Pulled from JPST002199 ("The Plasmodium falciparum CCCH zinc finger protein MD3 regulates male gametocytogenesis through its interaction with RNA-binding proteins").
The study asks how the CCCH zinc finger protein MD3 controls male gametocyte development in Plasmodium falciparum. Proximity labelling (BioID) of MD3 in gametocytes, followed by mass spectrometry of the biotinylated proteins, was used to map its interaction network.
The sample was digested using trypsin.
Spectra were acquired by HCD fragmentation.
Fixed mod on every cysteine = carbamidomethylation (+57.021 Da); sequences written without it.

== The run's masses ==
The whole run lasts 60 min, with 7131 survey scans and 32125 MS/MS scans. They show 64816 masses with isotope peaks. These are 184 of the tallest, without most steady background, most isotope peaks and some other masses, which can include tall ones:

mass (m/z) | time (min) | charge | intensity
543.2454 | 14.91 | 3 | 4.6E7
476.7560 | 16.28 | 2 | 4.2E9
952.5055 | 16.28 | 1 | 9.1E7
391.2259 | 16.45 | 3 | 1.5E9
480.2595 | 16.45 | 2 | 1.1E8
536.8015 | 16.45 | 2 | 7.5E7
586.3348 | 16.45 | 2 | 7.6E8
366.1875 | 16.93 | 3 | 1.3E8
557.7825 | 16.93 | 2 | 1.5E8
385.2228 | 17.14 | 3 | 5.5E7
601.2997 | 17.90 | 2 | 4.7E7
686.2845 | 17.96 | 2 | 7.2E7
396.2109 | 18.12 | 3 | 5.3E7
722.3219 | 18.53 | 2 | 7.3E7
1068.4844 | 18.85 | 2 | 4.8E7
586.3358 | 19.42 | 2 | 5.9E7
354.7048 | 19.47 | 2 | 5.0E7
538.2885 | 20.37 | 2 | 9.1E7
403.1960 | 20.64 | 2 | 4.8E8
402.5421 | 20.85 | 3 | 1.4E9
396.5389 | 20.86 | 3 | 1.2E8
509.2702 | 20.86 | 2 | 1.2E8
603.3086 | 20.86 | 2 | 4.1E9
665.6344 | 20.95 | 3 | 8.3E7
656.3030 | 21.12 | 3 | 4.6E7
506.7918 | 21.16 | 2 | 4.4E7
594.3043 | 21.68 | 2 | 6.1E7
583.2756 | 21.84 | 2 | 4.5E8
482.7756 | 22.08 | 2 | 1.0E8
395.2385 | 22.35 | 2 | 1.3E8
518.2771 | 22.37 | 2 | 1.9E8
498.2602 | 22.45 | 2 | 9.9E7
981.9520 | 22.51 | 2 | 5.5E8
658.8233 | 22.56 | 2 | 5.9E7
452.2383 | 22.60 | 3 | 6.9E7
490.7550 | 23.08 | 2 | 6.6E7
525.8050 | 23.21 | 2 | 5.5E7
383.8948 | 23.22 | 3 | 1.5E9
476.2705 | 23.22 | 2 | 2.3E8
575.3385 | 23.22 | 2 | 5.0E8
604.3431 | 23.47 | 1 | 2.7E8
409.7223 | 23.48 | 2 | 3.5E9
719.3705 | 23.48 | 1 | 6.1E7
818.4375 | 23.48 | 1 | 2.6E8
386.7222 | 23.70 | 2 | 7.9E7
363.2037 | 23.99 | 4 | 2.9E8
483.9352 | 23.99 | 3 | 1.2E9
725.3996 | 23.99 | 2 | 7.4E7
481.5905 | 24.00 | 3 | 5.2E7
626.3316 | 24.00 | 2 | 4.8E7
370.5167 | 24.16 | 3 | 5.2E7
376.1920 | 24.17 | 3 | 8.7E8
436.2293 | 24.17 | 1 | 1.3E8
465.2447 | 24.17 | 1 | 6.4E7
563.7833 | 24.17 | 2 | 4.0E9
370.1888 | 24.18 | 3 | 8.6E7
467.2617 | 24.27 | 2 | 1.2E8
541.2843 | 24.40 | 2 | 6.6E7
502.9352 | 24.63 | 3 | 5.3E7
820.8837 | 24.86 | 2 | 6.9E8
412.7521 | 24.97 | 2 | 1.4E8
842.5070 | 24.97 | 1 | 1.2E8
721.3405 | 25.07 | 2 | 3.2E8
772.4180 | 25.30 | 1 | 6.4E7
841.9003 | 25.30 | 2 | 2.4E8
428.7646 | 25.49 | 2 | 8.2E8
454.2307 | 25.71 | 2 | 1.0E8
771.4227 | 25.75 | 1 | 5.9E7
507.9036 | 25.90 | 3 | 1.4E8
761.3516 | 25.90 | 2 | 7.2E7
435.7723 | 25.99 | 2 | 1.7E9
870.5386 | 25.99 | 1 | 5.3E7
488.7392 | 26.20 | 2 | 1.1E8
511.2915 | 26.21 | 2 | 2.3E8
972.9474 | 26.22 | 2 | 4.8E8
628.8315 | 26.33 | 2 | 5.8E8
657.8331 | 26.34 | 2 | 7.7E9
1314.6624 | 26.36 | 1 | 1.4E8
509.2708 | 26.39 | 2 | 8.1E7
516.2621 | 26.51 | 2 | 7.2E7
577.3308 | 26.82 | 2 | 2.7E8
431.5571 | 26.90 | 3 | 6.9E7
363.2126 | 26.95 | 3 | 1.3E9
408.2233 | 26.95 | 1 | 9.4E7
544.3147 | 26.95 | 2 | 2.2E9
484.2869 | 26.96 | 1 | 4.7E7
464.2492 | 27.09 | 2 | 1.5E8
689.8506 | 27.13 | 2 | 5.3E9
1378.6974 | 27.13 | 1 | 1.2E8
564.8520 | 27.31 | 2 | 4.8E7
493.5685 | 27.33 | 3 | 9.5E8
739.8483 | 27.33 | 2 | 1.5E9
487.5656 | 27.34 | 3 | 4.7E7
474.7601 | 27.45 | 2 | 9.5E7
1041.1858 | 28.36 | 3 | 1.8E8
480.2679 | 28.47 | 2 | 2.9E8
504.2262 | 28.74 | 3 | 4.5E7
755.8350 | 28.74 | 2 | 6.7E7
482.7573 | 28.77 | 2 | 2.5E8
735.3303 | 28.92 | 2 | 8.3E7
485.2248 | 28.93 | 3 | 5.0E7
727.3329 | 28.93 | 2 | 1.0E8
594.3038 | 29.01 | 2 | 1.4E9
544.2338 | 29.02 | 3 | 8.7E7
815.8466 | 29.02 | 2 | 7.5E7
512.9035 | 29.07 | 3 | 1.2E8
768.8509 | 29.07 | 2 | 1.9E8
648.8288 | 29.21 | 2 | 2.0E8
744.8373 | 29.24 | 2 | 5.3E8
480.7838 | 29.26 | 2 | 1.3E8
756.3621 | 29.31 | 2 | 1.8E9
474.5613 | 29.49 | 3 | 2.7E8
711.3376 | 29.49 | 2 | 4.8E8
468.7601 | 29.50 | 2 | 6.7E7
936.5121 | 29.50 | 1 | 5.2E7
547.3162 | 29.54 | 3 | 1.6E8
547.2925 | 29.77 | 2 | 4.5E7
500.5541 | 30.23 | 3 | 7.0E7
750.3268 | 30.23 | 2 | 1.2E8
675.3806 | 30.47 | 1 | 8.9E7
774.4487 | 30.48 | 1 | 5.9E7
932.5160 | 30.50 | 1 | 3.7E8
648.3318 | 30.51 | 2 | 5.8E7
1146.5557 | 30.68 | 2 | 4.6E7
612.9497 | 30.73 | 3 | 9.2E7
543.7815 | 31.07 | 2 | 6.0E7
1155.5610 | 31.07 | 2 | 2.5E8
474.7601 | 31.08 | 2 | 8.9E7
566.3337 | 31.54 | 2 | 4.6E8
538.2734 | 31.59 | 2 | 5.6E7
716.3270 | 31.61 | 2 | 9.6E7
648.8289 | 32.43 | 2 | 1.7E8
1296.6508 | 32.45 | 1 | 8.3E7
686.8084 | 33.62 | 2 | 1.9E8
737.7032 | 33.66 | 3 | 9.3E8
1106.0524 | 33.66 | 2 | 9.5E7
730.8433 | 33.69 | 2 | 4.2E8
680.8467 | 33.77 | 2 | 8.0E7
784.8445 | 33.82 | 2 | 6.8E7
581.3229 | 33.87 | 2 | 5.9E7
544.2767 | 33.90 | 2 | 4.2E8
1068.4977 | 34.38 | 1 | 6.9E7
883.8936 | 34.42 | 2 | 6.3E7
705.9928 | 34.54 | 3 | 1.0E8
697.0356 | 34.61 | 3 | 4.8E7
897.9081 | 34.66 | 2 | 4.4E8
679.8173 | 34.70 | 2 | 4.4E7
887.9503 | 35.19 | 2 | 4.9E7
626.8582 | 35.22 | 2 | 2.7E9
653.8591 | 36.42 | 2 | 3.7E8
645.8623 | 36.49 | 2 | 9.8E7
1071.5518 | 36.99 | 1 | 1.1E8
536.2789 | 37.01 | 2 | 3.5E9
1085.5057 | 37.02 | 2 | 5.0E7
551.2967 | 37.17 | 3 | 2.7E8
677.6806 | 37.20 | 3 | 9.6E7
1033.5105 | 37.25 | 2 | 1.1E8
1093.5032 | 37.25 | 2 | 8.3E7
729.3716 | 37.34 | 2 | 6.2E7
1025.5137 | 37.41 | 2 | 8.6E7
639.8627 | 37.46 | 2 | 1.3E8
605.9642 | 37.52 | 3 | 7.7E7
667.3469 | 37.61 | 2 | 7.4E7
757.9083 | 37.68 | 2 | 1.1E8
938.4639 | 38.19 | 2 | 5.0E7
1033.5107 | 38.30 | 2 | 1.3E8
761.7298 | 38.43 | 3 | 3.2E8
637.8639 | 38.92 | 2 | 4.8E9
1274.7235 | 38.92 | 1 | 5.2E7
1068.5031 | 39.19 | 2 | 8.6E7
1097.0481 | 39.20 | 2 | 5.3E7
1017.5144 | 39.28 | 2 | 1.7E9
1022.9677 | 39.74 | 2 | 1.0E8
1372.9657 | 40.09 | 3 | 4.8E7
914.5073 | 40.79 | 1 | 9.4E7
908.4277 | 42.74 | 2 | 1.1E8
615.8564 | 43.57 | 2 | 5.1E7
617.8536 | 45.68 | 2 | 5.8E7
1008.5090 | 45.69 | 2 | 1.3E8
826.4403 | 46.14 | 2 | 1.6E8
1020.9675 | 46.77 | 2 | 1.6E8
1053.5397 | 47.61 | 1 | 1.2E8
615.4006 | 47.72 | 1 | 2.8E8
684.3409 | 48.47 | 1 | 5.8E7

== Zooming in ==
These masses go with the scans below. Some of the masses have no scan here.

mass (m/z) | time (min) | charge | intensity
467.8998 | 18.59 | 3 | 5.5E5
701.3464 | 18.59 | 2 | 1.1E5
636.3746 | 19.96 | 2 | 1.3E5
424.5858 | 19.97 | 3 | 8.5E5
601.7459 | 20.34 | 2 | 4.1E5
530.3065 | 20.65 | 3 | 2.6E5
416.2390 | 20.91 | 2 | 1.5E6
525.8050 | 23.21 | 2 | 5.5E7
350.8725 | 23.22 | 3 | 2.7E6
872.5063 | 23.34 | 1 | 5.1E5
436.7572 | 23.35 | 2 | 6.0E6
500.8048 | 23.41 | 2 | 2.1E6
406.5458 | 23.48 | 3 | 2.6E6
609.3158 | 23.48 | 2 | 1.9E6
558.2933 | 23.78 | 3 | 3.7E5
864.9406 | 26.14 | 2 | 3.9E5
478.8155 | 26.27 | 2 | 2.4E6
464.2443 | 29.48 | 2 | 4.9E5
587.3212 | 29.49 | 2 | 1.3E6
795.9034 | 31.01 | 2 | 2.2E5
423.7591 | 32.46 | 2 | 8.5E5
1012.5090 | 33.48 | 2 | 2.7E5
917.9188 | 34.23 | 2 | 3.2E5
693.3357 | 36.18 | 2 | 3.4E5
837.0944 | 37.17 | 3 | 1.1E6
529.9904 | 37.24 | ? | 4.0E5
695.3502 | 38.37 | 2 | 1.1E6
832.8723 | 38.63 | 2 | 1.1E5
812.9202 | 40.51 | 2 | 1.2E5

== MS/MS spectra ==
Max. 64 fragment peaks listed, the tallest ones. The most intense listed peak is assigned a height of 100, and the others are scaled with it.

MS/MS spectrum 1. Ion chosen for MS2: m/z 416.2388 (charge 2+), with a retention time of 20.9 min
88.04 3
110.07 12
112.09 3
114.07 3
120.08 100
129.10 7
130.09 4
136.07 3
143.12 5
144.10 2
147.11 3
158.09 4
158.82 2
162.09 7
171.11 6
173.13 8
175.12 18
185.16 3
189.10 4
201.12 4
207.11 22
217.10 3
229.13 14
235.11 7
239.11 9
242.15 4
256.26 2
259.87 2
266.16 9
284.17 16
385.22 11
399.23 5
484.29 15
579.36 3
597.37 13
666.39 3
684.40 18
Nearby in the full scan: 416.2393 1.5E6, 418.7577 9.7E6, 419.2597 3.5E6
Peak assignments: immonium F at 120.08; a2 at 207.11; y6 at 684.40; y2 at 284.17; y4 at 484.29; y5 at 597.37; immonium H at 110.07; y3 at 385.22; int. TH at 239.11; y2-H2O at 266.16; int. SI-CO at 173.13; y1-H2O at 129.10; b2 at 235.11; int. SI at 201.12; y1-NH3 at 130.09; y1 at 147.11; b2-H2O at 217.10; y6-H2O at 666.39; y5-H2O at 579.36
Best hit: FSIVTHK
ID confidence: near certain
Next best: none

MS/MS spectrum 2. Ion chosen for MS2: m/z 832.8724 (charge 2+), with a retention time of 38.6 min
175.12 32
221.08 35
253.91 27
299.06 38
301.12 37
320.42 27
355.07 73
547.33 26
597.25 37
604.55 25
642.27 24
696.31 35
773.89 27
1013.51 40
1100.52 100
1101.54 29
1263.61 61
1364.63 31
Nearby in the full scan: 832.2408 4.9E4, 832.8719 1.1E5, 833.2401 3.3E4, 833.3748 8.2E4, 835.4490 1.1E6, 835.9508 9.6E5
Peak assignments: y9 at 1100.52; y8 at 1013.51; b3 at 301.12; y4 at 597.25; y5 at 696.31; y1 at 175.12; y11 at 1364.63
Best hit: NGETYSGFLVFCDR
ID confidence: very likely
Next best: none

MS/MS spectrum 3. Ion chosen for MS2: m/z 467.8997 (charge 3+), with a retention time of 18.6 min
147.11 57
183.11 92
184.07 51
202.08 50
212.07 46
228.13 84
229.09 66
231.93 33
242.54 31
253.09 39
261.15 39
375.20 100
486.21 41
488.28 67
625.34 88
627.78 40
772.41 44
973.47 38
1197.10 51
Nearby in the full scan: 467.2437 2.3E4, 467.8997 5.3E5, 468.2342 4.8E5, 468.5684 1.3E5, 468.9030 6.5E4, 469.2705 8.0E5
Peak assignments: y3 at 375.20; y5 at 625.34; b2 at 228.13; y4 at 488.28; int. NN at 229.09; y1 at 147.11; int. NS-H2O at 184.07; int. NS at 202.08; y6 at 772.41; int. SNFH at 486.21; y2 at 261.15; y8 at 973.47
Best hit: LNNSSNFHINNK
ID confidence: near certain
Next best: none

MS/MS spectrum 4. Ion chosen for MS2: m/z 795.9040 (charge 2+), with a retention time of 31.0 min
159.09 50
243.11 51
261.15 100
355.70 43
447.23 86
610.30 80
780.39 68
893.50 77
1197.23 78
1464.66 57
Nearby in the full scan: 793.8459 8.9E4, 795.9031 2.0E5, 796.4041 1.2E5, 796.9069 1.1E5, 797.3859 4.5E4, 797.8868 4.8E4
Peak assignments: y2 at 261.15; y3 at 447.23; y4 at 610.30; y7 at 893.50; y6 at 780.39; immonium W at 159.09
Best hit: INNQNNIGLYWNK
ID confidence: very likely
Next best: none

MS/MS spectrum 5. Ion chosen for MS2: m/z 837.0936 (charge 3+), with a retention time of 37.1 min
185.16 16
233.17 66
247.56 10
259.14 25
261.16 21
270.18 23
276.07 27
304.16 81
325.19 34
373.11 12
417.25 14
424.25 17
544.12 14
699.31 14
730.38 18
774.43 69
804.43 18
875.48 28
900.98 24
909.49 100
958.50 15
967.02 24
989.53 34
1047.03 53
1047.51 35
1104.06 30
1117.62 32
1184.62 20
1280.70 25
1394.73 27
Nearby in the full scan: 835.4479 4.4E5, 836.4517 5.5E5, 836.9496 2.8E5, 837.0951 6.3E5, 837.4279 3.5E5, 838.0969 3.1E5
Peak assignments: y17++ at 909.49; b3 at 304.16; y8 at 774.43; int. FL-CO at 233.17; y19++ at 1047.03; b19++ at 1047.51; y10 at 989.53; int. PLN at 325.19; y11 at 1117.62; y9 at 875.48; int. CD at 276.07; y13 at 1394.73; y12 at 1280.70; y17-NH3++ at 900.98; y18++ at 967.02; int. GLV at 270.18; int. FL at 261.16; y15++ at 804.43; y18-NH3++ at 958.50; b4 at 417.25
Best hit: GVFLCDPLNVNYKNTPSSSGLVK
ID confidence: near certain
Next best: none

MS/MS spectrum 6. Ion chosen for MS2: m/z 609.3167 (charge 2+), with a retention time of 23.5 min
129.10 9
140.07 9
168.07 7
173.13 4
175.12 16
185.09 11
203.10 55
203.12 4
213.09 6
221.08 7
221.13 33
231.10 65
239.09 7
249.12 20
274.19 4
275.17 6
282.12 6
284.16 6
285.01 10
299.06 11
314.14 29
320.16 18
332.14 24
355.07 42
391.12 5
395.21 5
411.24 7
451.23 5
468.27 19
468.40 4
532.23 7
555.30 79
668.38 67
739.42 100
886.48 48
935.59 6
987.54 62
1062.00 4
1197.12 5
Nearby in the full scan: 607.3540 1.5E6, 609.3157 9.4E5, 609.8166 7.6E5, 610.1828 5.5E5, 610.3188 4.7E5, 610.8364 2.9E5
Peak assignments: y7 at 739.42; y5 at 555.30; y6 at 668.38; b2 at 231.10; y9 at 987.54; a2 at 203.10; y8 at 886.48; int. TF-CO at 221.13; b3-H2O at 314.14; b3 at 332.14; int. TF at 249.12; y4 at 468.27; int. TFA at 320.16; y1 at 175.12; b5-H2O at 532.23; int. SGH at 282.12; b2-H2O at 213.09; y2 at 274.19
Best hit: TETFAISGHVR
ID confidence: near certain
Next best: none

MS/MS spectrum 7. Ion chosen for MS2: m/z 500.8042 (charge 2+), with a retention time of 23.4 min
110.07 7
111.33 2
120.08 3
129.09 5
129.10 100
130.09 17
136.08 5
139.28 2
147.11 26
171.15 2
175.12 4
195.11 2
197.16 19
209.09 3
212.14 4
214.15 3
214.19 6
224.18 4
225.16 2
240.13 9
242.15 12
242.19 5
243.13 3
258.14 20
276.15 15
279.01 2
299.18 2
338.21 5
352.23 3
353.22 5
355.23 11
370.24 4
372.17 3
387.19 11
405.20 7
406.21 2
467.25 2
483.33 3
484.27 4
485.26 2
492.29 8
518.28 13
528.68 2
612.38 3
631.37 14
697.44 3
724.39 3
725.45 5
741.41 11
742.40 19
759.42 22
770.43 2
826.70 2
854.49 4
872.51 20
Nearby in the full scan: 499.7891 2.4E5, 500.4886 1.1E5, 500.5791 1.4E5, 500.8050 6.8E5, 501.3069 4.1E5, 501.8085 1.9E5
Peak assignments: y1-H2O at 129.10; y1 at 147.11; y6 at 759.42; y7 at 872.51; y2-H2O at 258.14; y6-NH3 at 742.40; y1-NH3 at 130.09; y2 at 276.15; y5 at 631.37; y4 at 518.28; int. IQ at 242.15; y3-H2O at 387.19; y6-H2O at 741.41; int. IQL at 355.23; p-NH3++ at 492.29; y3 at 405.20; a2 at 214.19; b2 at 242.19; b3-NH3 at 353.22; b6 at 725.45; b2-H2O at 224.18; int. QLLE at 484.27; b3 at 370.24; b7 at 854.49; b4 at 483.33; int. LEE at 372.17; b3-H2O at 352.23; int. LE at 243.13; int. IQ-CO at 214.15; b2-NH3 at 225.16; int. LLEE at 485.26
Best hit: KIQLLEEK
ID confidence: near certain
Next best: none

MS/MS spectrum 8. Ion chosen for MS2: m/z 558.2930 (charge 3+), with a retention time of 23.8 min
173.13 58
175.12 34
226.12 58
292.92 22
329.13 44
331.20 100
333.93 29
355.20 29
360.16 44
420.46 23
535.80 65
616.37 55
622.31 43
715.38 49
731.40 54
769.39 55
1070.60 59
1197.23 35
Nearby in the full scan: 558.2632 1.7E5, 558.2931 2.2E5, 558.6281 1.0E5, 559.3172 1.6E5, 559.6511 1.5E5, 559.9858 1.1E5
Peak assignments: y9++ at 535.80; y9 at 1070.60; b2-H2O at 226.12; y5 at 616.37; y6 at 731.40; y12++ at 715.38; int. PFD at 360.16; y1 at 175.12
Best hit: DKPFDPNKDSIIQR
ID confidence: very likely
Next best: none

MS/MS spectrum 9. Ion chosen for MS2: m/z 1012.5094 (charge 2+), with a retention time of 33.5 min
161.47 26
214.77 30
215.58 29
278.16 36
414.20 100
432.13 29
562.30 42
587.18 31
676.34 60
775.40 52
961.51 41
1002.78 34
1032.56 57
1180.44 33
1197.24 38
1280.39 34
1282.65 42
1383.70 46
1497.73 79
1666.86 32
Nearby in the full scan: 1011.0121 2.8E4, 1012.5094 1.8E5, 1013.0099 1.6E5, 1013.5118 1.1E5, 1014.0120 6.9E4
Peak assignments: b4 at 414.20; y14 at 1497.73; y6 at 676.34; y10 at 1032.56; y7 at 775.40; y13 at 1383.70; y12 at 1282.65; y5 at 562.30; y9 at 961.51; y2 at 278.16
Best hit: TPTNINTSYASVVNGNIMK
ID confidence: near certain
Next best: none

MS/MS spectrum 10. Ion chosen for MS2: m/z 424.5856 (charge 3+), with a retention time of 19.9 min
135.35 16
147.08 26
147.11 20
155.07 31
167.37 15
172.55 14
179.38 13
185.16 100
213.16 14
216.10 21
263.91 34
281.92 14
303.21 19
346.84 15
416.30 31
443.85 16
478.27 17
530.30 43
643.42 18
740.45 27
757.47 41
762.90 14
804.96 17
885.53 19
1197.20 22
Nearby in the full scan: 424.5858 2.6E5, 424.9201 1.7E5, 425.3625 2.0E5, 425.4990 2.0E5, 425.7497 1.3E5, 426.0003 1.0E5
Peak assignments: a2 at 185.16; y9++ at 530.30; y6 at 757.47; y3 at 416.30; y6-NH3 at 740.45; int. SQ at 216.10; y1 at 147.11; y2 at 303.21; y7 at 885.53; y5 at 643.42; y8-NH3++ at 478.27; b2 at 213.16
Best hit: VISSQNNILRK
ID confidence: near certain
Next best: none

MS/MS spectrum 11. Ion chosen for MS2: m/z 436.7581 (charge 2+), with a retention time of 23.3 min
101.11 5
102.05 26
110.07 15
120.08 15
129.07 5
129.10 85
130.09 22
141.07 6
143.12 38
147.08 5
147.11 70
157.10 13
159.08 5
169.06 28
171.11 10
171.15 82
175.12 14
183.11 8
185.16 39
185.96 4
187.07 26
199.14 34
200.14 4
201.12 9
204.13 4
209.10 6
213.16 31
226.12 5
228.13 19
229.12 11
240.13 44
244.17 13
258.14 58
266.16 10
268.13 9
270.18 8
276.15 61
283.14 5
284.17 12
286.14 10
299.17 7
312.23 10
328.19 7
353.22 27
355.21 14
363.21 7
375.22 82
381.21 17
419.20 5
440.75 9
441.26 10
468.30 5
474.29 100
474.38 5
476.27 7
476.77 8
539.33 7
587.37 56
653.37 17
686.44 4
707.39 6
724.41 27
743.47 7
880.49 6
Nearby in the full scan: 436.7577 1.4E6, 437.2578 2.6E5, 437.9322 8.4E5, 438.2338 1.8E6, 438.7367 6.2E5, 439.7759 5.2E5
Peak assignments: y4 at 474.29; y1-H2O at 129.10; int. VV-CO at 171.15; y3 at 375.22; y1 at 147.11; y2 at 276.15; a3 at 258.14; y5 at 587.37; int. VI-CO at 185.16; int. VV at 199.14; int. VI at 213.16; b2-H2O at 169.06; a1 at 102.05; b2 at 187.07; y1-NH3 at 130.09; b4-H2O at 381.21; int. GV at 157.10; int. VE at 229.12; b3 at 286.14; int. VIV at 312.23; b3-H2O at 268.13; int. VE-CO at 201.12; int. GVI at 270.18; y7 at 743.47; a2 at 159.08; immonium K at 101.11; y6 at 686.44
Best hit: EGVIVVEK
ID confidence: near certain
Next best: none

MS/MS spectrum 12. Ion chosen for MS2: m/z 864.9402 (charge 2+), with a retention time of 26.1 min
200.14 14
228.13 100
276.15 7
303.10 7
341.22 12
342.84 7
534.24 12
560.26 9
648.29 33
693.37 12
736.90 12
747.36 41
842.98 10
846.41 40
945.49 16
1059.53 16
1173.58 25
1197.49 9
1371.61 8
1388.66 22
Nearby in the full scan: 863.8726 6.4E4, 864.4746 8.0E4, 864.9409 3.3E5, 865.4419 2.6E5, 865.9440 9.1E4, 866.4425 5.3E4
Peak assignments: b2 at 228.13; y6 at 747.36; y7 at 846.41; y5 at 648.29; y10 at 1173.58; y12 at 1388.66; y8 at 945.49; y9 at 1059.53; a2 at 200.14; b3 at 341.22; y4 at 534.24; y12-NH3 at 1371.61; y2 at 276.15
Best hit: LNISQNNVVVNEEEK
ID confidence: near certain
Next best: none

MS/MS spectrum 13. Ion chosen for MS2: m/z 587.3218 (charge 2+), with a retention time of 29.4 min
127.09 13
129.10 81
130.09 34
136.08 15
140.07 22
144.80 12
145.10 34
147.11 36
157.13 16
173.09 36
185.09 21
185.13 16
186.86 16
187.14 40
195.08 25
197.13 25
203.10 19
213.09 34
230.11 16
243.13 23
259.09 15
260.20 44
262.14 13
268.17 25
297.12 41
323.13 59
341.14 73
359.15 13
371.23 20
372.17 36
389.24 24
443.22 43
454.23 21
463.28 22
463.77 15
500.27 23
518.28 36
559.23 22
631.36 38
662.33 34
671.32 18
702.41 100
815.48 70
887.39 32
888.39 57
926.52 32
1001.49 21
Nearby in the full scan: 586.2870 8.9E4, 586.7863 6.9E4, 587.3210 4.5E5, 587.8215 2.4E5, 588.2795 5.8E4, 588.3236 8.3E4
Peak assignments: y6 at 702.41; y1-H2O at 129.10; b3-H2O at 341.14; y7 at 815.48; y2 at 260.20; y5 at 631.36; y4 at 518.28; y1 at 147.11; int. IEE at 372.17; y1-NH3 at 130.09; b2-H2O at 213.09; y8-NH3 at 926.52; y3 at 389.24; int. IE at 243.13; y4-H2O at 500.27; b4-H2O at 454.23; y3-H2O at 371.23; a2 at 203.10; int. LA at 185.13; int. TQ at 230.11; int. LA-CO at 157.13; int. EE at 259.09; b3 at 359.15
Best hit: ETQLAIEEIK
ID confidence: likely
Next best: ETQLALEEIK - long shot
Leucine and isoleucine cannot be told apart here.

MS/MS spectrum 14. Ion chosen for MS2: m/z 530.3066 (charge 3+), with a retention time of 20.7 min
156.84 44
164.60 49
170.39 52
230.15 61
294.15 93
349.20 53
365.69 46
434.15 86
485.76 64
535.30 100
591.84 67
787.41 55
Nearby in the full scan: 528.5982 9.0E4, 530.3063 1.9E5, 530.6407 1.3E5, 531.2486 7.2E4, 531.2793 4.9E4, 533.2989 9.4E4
Peak assignments: b10++ at 535.30; y2 at 294.15; b11++ at 591.84; b9++ at 485.76; y2-CH4SO at 230.15; b6++ at 349.20
Best hit: ISRKPDTTAVIIM(ox)K
ID confidence: very likely
Next best: none

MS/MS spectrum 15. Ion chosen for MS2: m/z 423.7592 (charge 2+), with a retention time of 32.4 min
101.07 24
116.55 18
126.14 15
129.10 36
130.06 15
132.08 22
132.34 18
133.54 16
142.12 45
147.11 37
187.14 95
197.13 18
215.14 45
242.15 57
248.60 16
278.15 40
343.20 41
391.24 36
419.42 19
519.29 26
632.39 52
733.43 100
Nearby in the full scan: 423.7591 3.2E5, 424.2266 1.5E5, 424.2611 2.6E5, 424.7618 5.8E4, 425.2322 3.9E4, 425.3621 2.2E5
Peak assignments: y6 at 733.43; a2 at 187.14; int. LQ at 242.15; y5 at 632.39; b2 at 215.14; int. TLQ at 343.20; y2 at 278.15; y1 at 147.11; y1-H2O at 129.10; y3 at 391.24; y4 at 519.29; immonium Q at 101.07; b2-H2O at 197.13
Best hit: ITLQLMK
ID confidence: near certain
Next best: none

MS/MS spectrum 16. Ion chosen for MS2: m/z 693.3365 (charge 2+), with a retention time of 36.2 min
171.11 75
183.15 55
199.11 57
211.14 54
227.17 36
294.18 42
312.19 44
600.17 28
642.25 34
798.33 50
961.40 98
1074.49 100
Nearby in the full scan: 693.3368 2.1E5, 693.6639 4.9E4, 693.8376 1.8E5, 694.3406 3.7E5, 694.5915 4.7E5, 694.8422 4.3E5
Peak assignments: y8 at 1074.49; y7 at 961.40; a2 at 171.11; b2 at 199.11; int. PI-CO at 183.15; int. PI at 211.14; y6 at 798.33; b3 at 312.19; y2 at 294.18; int. IL at 227.17
Best hit: TPILYMDEEFK
ID confidence: near certain
Next best: none

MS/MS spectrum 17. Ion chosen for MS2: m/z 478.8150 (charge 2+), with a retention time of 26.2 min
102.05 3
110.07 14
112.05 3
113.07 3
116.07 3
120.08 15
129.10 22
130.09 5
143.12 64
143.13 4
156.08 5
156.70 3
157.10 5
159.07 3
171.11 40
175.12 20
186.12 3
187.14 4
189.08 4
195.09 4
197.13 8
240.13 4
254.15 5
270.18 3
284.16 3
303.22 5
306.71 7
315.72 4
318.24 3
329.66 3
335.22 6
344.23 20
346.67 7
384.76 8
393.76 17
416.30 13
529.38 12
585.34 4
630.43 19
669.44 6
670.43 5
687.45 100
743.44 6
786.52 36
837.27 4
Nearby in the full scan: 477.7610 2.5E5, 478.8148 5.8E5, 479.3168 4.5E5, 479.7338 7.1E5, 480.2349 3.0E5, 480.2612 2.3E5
Peak assignments: y6 at 687.45; a2 at 143.12; b2 at 171.11; y7 at 786.52; int. VG-CO at 129.10; y6++ at 344.23; y1 at 175.12; y5 at 630.43; y7++ at 393.76; y3 at 416.30; y4 at 529.38; y7-H2O++ at 384.76; y5-H2O++ at 306.71; y6-H2O++ at 335.22; y6-H2O at 669.44; y2 at 303.22; int. VG at 157.10; y5++ at 315.72; int. GT at 159.07; b3 at 270.18
Best hit: GLVGTIIKR
ID confidence: near certain
Next best: none

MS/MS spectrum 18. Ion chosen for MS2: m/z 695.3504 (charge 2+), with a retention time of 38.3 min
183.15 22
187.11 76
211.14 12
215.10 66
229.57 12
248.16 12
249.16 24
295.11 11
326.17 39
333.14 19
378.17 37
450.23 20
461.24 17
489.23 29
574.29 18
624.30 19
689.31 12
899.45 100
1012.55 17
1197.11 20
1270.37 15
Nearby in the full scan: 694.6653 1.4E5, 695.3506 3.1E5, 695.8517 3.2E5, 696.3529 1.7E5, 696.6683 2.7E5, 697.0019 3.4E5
Peak assignments: y7 at 899.45; a2 at 187.11; b2 at 215.10; int. PID at 326.17; b3 at 378.17; int. PIDY at 489.23; int. LP-CO at 183.15; y7++ at 450.23; y4 at 574.29; y8 at 1012.55; y5 at 689.31; y2 at 248.16; int. LP at 211.14
Best hit: DVYLPIDYYTK
ID confidence: near certain
Next best: none

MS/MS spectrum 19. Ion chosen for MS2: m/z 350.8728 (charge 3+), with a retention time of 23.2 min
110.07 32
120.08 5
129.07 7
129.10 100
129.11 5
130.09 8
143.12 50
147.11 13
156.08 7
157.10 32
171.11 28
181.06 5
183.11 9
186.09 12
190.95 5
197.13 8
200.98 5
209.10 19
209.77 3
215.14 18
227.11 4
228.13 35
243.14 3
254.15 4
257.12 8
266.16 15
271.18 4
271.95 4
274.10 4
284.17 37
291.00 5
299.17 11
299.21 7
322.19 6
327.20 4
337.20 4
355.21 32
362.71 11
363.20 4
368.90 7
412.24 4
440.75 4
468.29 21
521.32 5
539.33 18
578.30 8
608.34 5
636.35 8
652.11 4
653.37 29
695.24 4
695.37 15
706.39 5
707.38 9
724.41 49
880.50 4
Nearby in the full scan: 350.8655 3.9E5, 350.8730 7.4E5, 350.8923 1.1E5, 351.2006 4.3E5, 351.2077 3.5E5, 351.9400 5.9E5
Peak assignments: y1-H2O at 129.10; a2 at 143.12; y7 at 724.41; y2 at 284.17; b3 at 228.13; y3 at 355.21; int. GV at 157.10; immonium H at 110.07; y6 at 653.37; b2 at 171.11; y4 at 468.29; int. AH at 209.10; y5 at 539.33; y2-H2O at 266.16; y1 at 147.11; int. AN at 186.09; y7++ at 362.71; int. NAL at 299.17; y7-NH3 at 707.38; y6-NH3 at 636.35; int. ANA at 257.12; y1-NH3 at 130.09; int. AG at 129.07; a4 at 299.21; int. LAH at 322.19; y9 at 880.50; y3-H2O at 337.20; y8++ at 412.24; b4 at 327.20; y9++ at 440.75
Best hit: VAGVANALAHK
ID confidence: near certain
Next best: none

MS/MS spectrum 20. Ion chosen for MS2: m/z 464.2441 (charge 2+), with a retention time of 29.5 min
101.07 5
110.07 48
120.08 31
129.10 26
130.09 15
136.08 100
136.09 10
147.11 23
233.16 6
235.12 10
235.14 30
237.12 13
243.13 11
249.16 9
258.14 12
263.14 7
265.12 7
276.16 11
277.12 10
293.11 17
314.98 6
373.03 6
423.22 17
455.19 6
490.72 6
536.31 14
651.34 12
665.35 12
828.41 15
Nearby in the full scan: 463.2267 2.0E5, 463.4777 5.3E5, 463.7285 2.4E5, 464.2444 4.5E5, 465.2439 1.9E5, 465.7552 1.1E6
Peak assignments: immonium Y at 136.08; immonium F at 120.08; a2 at 235.14; y1-H2O at 129.10; y1 at 147.11; y3 at 423.22; int. YE at 293.11; y1-NH3 at 130.09; y6 at 828.41; y4 at 536.31; y2-H2O at 258.14; y5 at 665.35; y2 at 276.16; int. EL at 243.13; int. FE at 277.12; int. YE-CO at 265.12; b2 at 263.14
Best hit: VYELFEK
ID confidence: near certain
Next best: none

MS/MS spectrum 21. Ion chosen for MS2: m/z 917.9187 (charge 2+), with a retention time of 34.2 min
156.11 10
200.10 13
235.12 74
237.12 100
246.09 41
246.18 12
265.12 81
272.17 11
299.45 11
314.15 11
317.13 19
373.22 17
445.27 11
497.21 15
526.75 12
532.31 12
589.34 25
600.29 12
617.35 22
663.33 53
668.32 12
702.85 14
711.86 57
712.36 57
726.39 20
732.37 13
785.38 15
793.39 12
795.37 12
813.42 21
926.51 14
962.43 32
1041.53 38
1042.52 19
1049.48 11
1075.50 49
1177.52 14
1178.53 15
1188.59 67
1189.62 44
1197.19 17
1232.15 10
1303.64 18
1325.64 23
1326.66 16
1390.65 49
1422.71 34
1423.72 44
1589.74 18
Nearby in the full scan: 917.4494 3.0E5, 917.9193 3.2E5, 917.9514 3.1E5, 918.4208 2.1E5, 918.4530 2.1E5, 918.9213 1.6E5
Peak assignments: y10 at 1188.59; y9 at 1075.50; y12 at 1390.65; b2 at 246.09; y8 at 962.43; y5 at 617.35; b3 at 317.13; y14 at 1589.74; y11 at 1303.64; y3 at 373.22; y6 at 732.37; y14++ at 795.37; int. NAQ at 314.15; y2 at 272.17
Best hit: MNAQSDIIDDDMLTPR
ID confidence: near certain
Next best: none

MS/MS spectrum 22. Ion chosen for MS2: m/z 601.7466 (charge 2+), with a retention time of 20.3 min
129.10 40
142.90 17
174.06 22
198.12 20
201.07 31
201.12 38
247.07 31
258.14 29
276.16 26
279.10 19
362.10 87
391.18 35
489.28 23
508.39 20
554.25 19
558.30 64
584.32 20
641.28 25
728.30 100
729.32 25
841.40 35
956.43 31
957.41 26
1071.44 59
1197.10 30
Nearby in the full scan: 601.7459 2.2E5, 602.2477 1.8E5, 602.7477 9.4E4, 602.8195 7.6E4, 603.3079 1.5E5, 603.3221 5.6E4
Peak assignments: y6 at 728.30; b3 at 362.10; y9 at 1071.44; y1-H2O at 129.10; int. IS at 201.12; y3 at 391.18; y7 at 841.40; y8 at 956.43; b2 at 247.07; y2-H2O at 258.14; y2 at 276.16; y5 at 641.28; int. YD at 279.10; y4 at 554.25
Best hit: MDDISSYDEK
ID confidence: near certain
Next best: none

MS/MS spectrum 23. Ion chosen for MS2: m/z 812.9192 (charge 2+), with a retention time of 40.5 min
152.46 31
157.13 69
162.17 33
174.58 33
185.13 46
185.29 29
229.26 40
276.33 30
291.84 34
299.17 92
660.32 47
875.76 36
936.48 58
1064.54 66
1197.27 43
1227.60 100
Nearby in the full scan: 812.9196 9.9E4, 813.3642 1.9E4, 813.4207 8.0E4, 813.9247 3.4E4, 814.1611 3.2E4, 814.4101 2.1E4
Peak assignments: y10 at 1227.60; b3 at 299.17; a2 at 157.13; y9 at 1064.54; y8 at 936.48; y6 at 660.32; b2 at 185.13
Best hit: AINVYQYILEEGGR
ID confidence: very likely
Next best: none

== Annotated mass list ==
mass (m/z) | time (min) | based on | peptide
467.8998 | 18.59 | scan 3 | LNNSSNFHINNK
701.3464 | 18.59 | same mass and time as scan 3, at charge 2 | LNNSSNFHINNK
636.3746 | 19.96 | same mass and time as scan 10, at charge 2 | VISSQNNILRK
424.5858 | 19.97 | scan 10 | VISSQNNILRK
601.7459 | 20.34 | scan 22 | MDDISSYDEK
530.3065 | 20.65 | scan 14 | ISRKPDTTAVIIM(ox)K
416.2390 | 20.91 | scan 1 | FSIVTHK
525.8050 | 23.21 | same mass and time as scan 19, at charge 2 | VAGVANALAHK
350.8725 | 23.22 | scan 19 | VAGVANALAHK
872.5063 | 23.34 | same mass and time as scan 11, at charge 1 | EGVIVVEK
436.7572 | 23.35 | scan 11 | EGVIVVEK
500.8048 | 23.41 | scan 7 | KIQLLEEK
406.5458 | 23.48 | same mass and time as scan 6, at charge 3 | TETFAISGHVR
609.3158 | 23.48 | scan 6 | TETFAISGHVR
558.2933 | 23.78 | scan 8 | DKPFDPNKDSIIQR
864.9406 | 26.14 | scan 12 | LNISQNNVVVNEEEK
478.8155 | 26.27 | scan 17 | GLVGTIIKR
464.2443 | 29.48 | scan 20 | VYELFEK
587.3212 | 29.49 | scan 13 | ETQLAIEEIK (I or L uncertain)
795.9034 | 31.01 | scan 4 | INNQNNIGLYWNK
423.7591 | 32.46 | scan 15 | ITLQLMK
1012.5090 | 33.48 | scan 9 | TPTNINTSYASVVNGNIMK
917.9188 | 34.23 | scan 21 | MNAQSDIIDDDMLTPR
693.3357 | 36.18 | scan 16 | TPILYMDEEFK
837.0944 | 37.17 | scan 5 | GVFLCDPLNVNYKNTPSSSGLVK
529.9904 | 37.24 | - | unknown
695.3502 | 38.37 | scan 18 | DVYLPIDYYTK
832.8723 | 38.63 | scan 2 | NGETYSGFLVFCDR
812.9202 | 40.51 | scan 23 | AINVYQYILEEGGR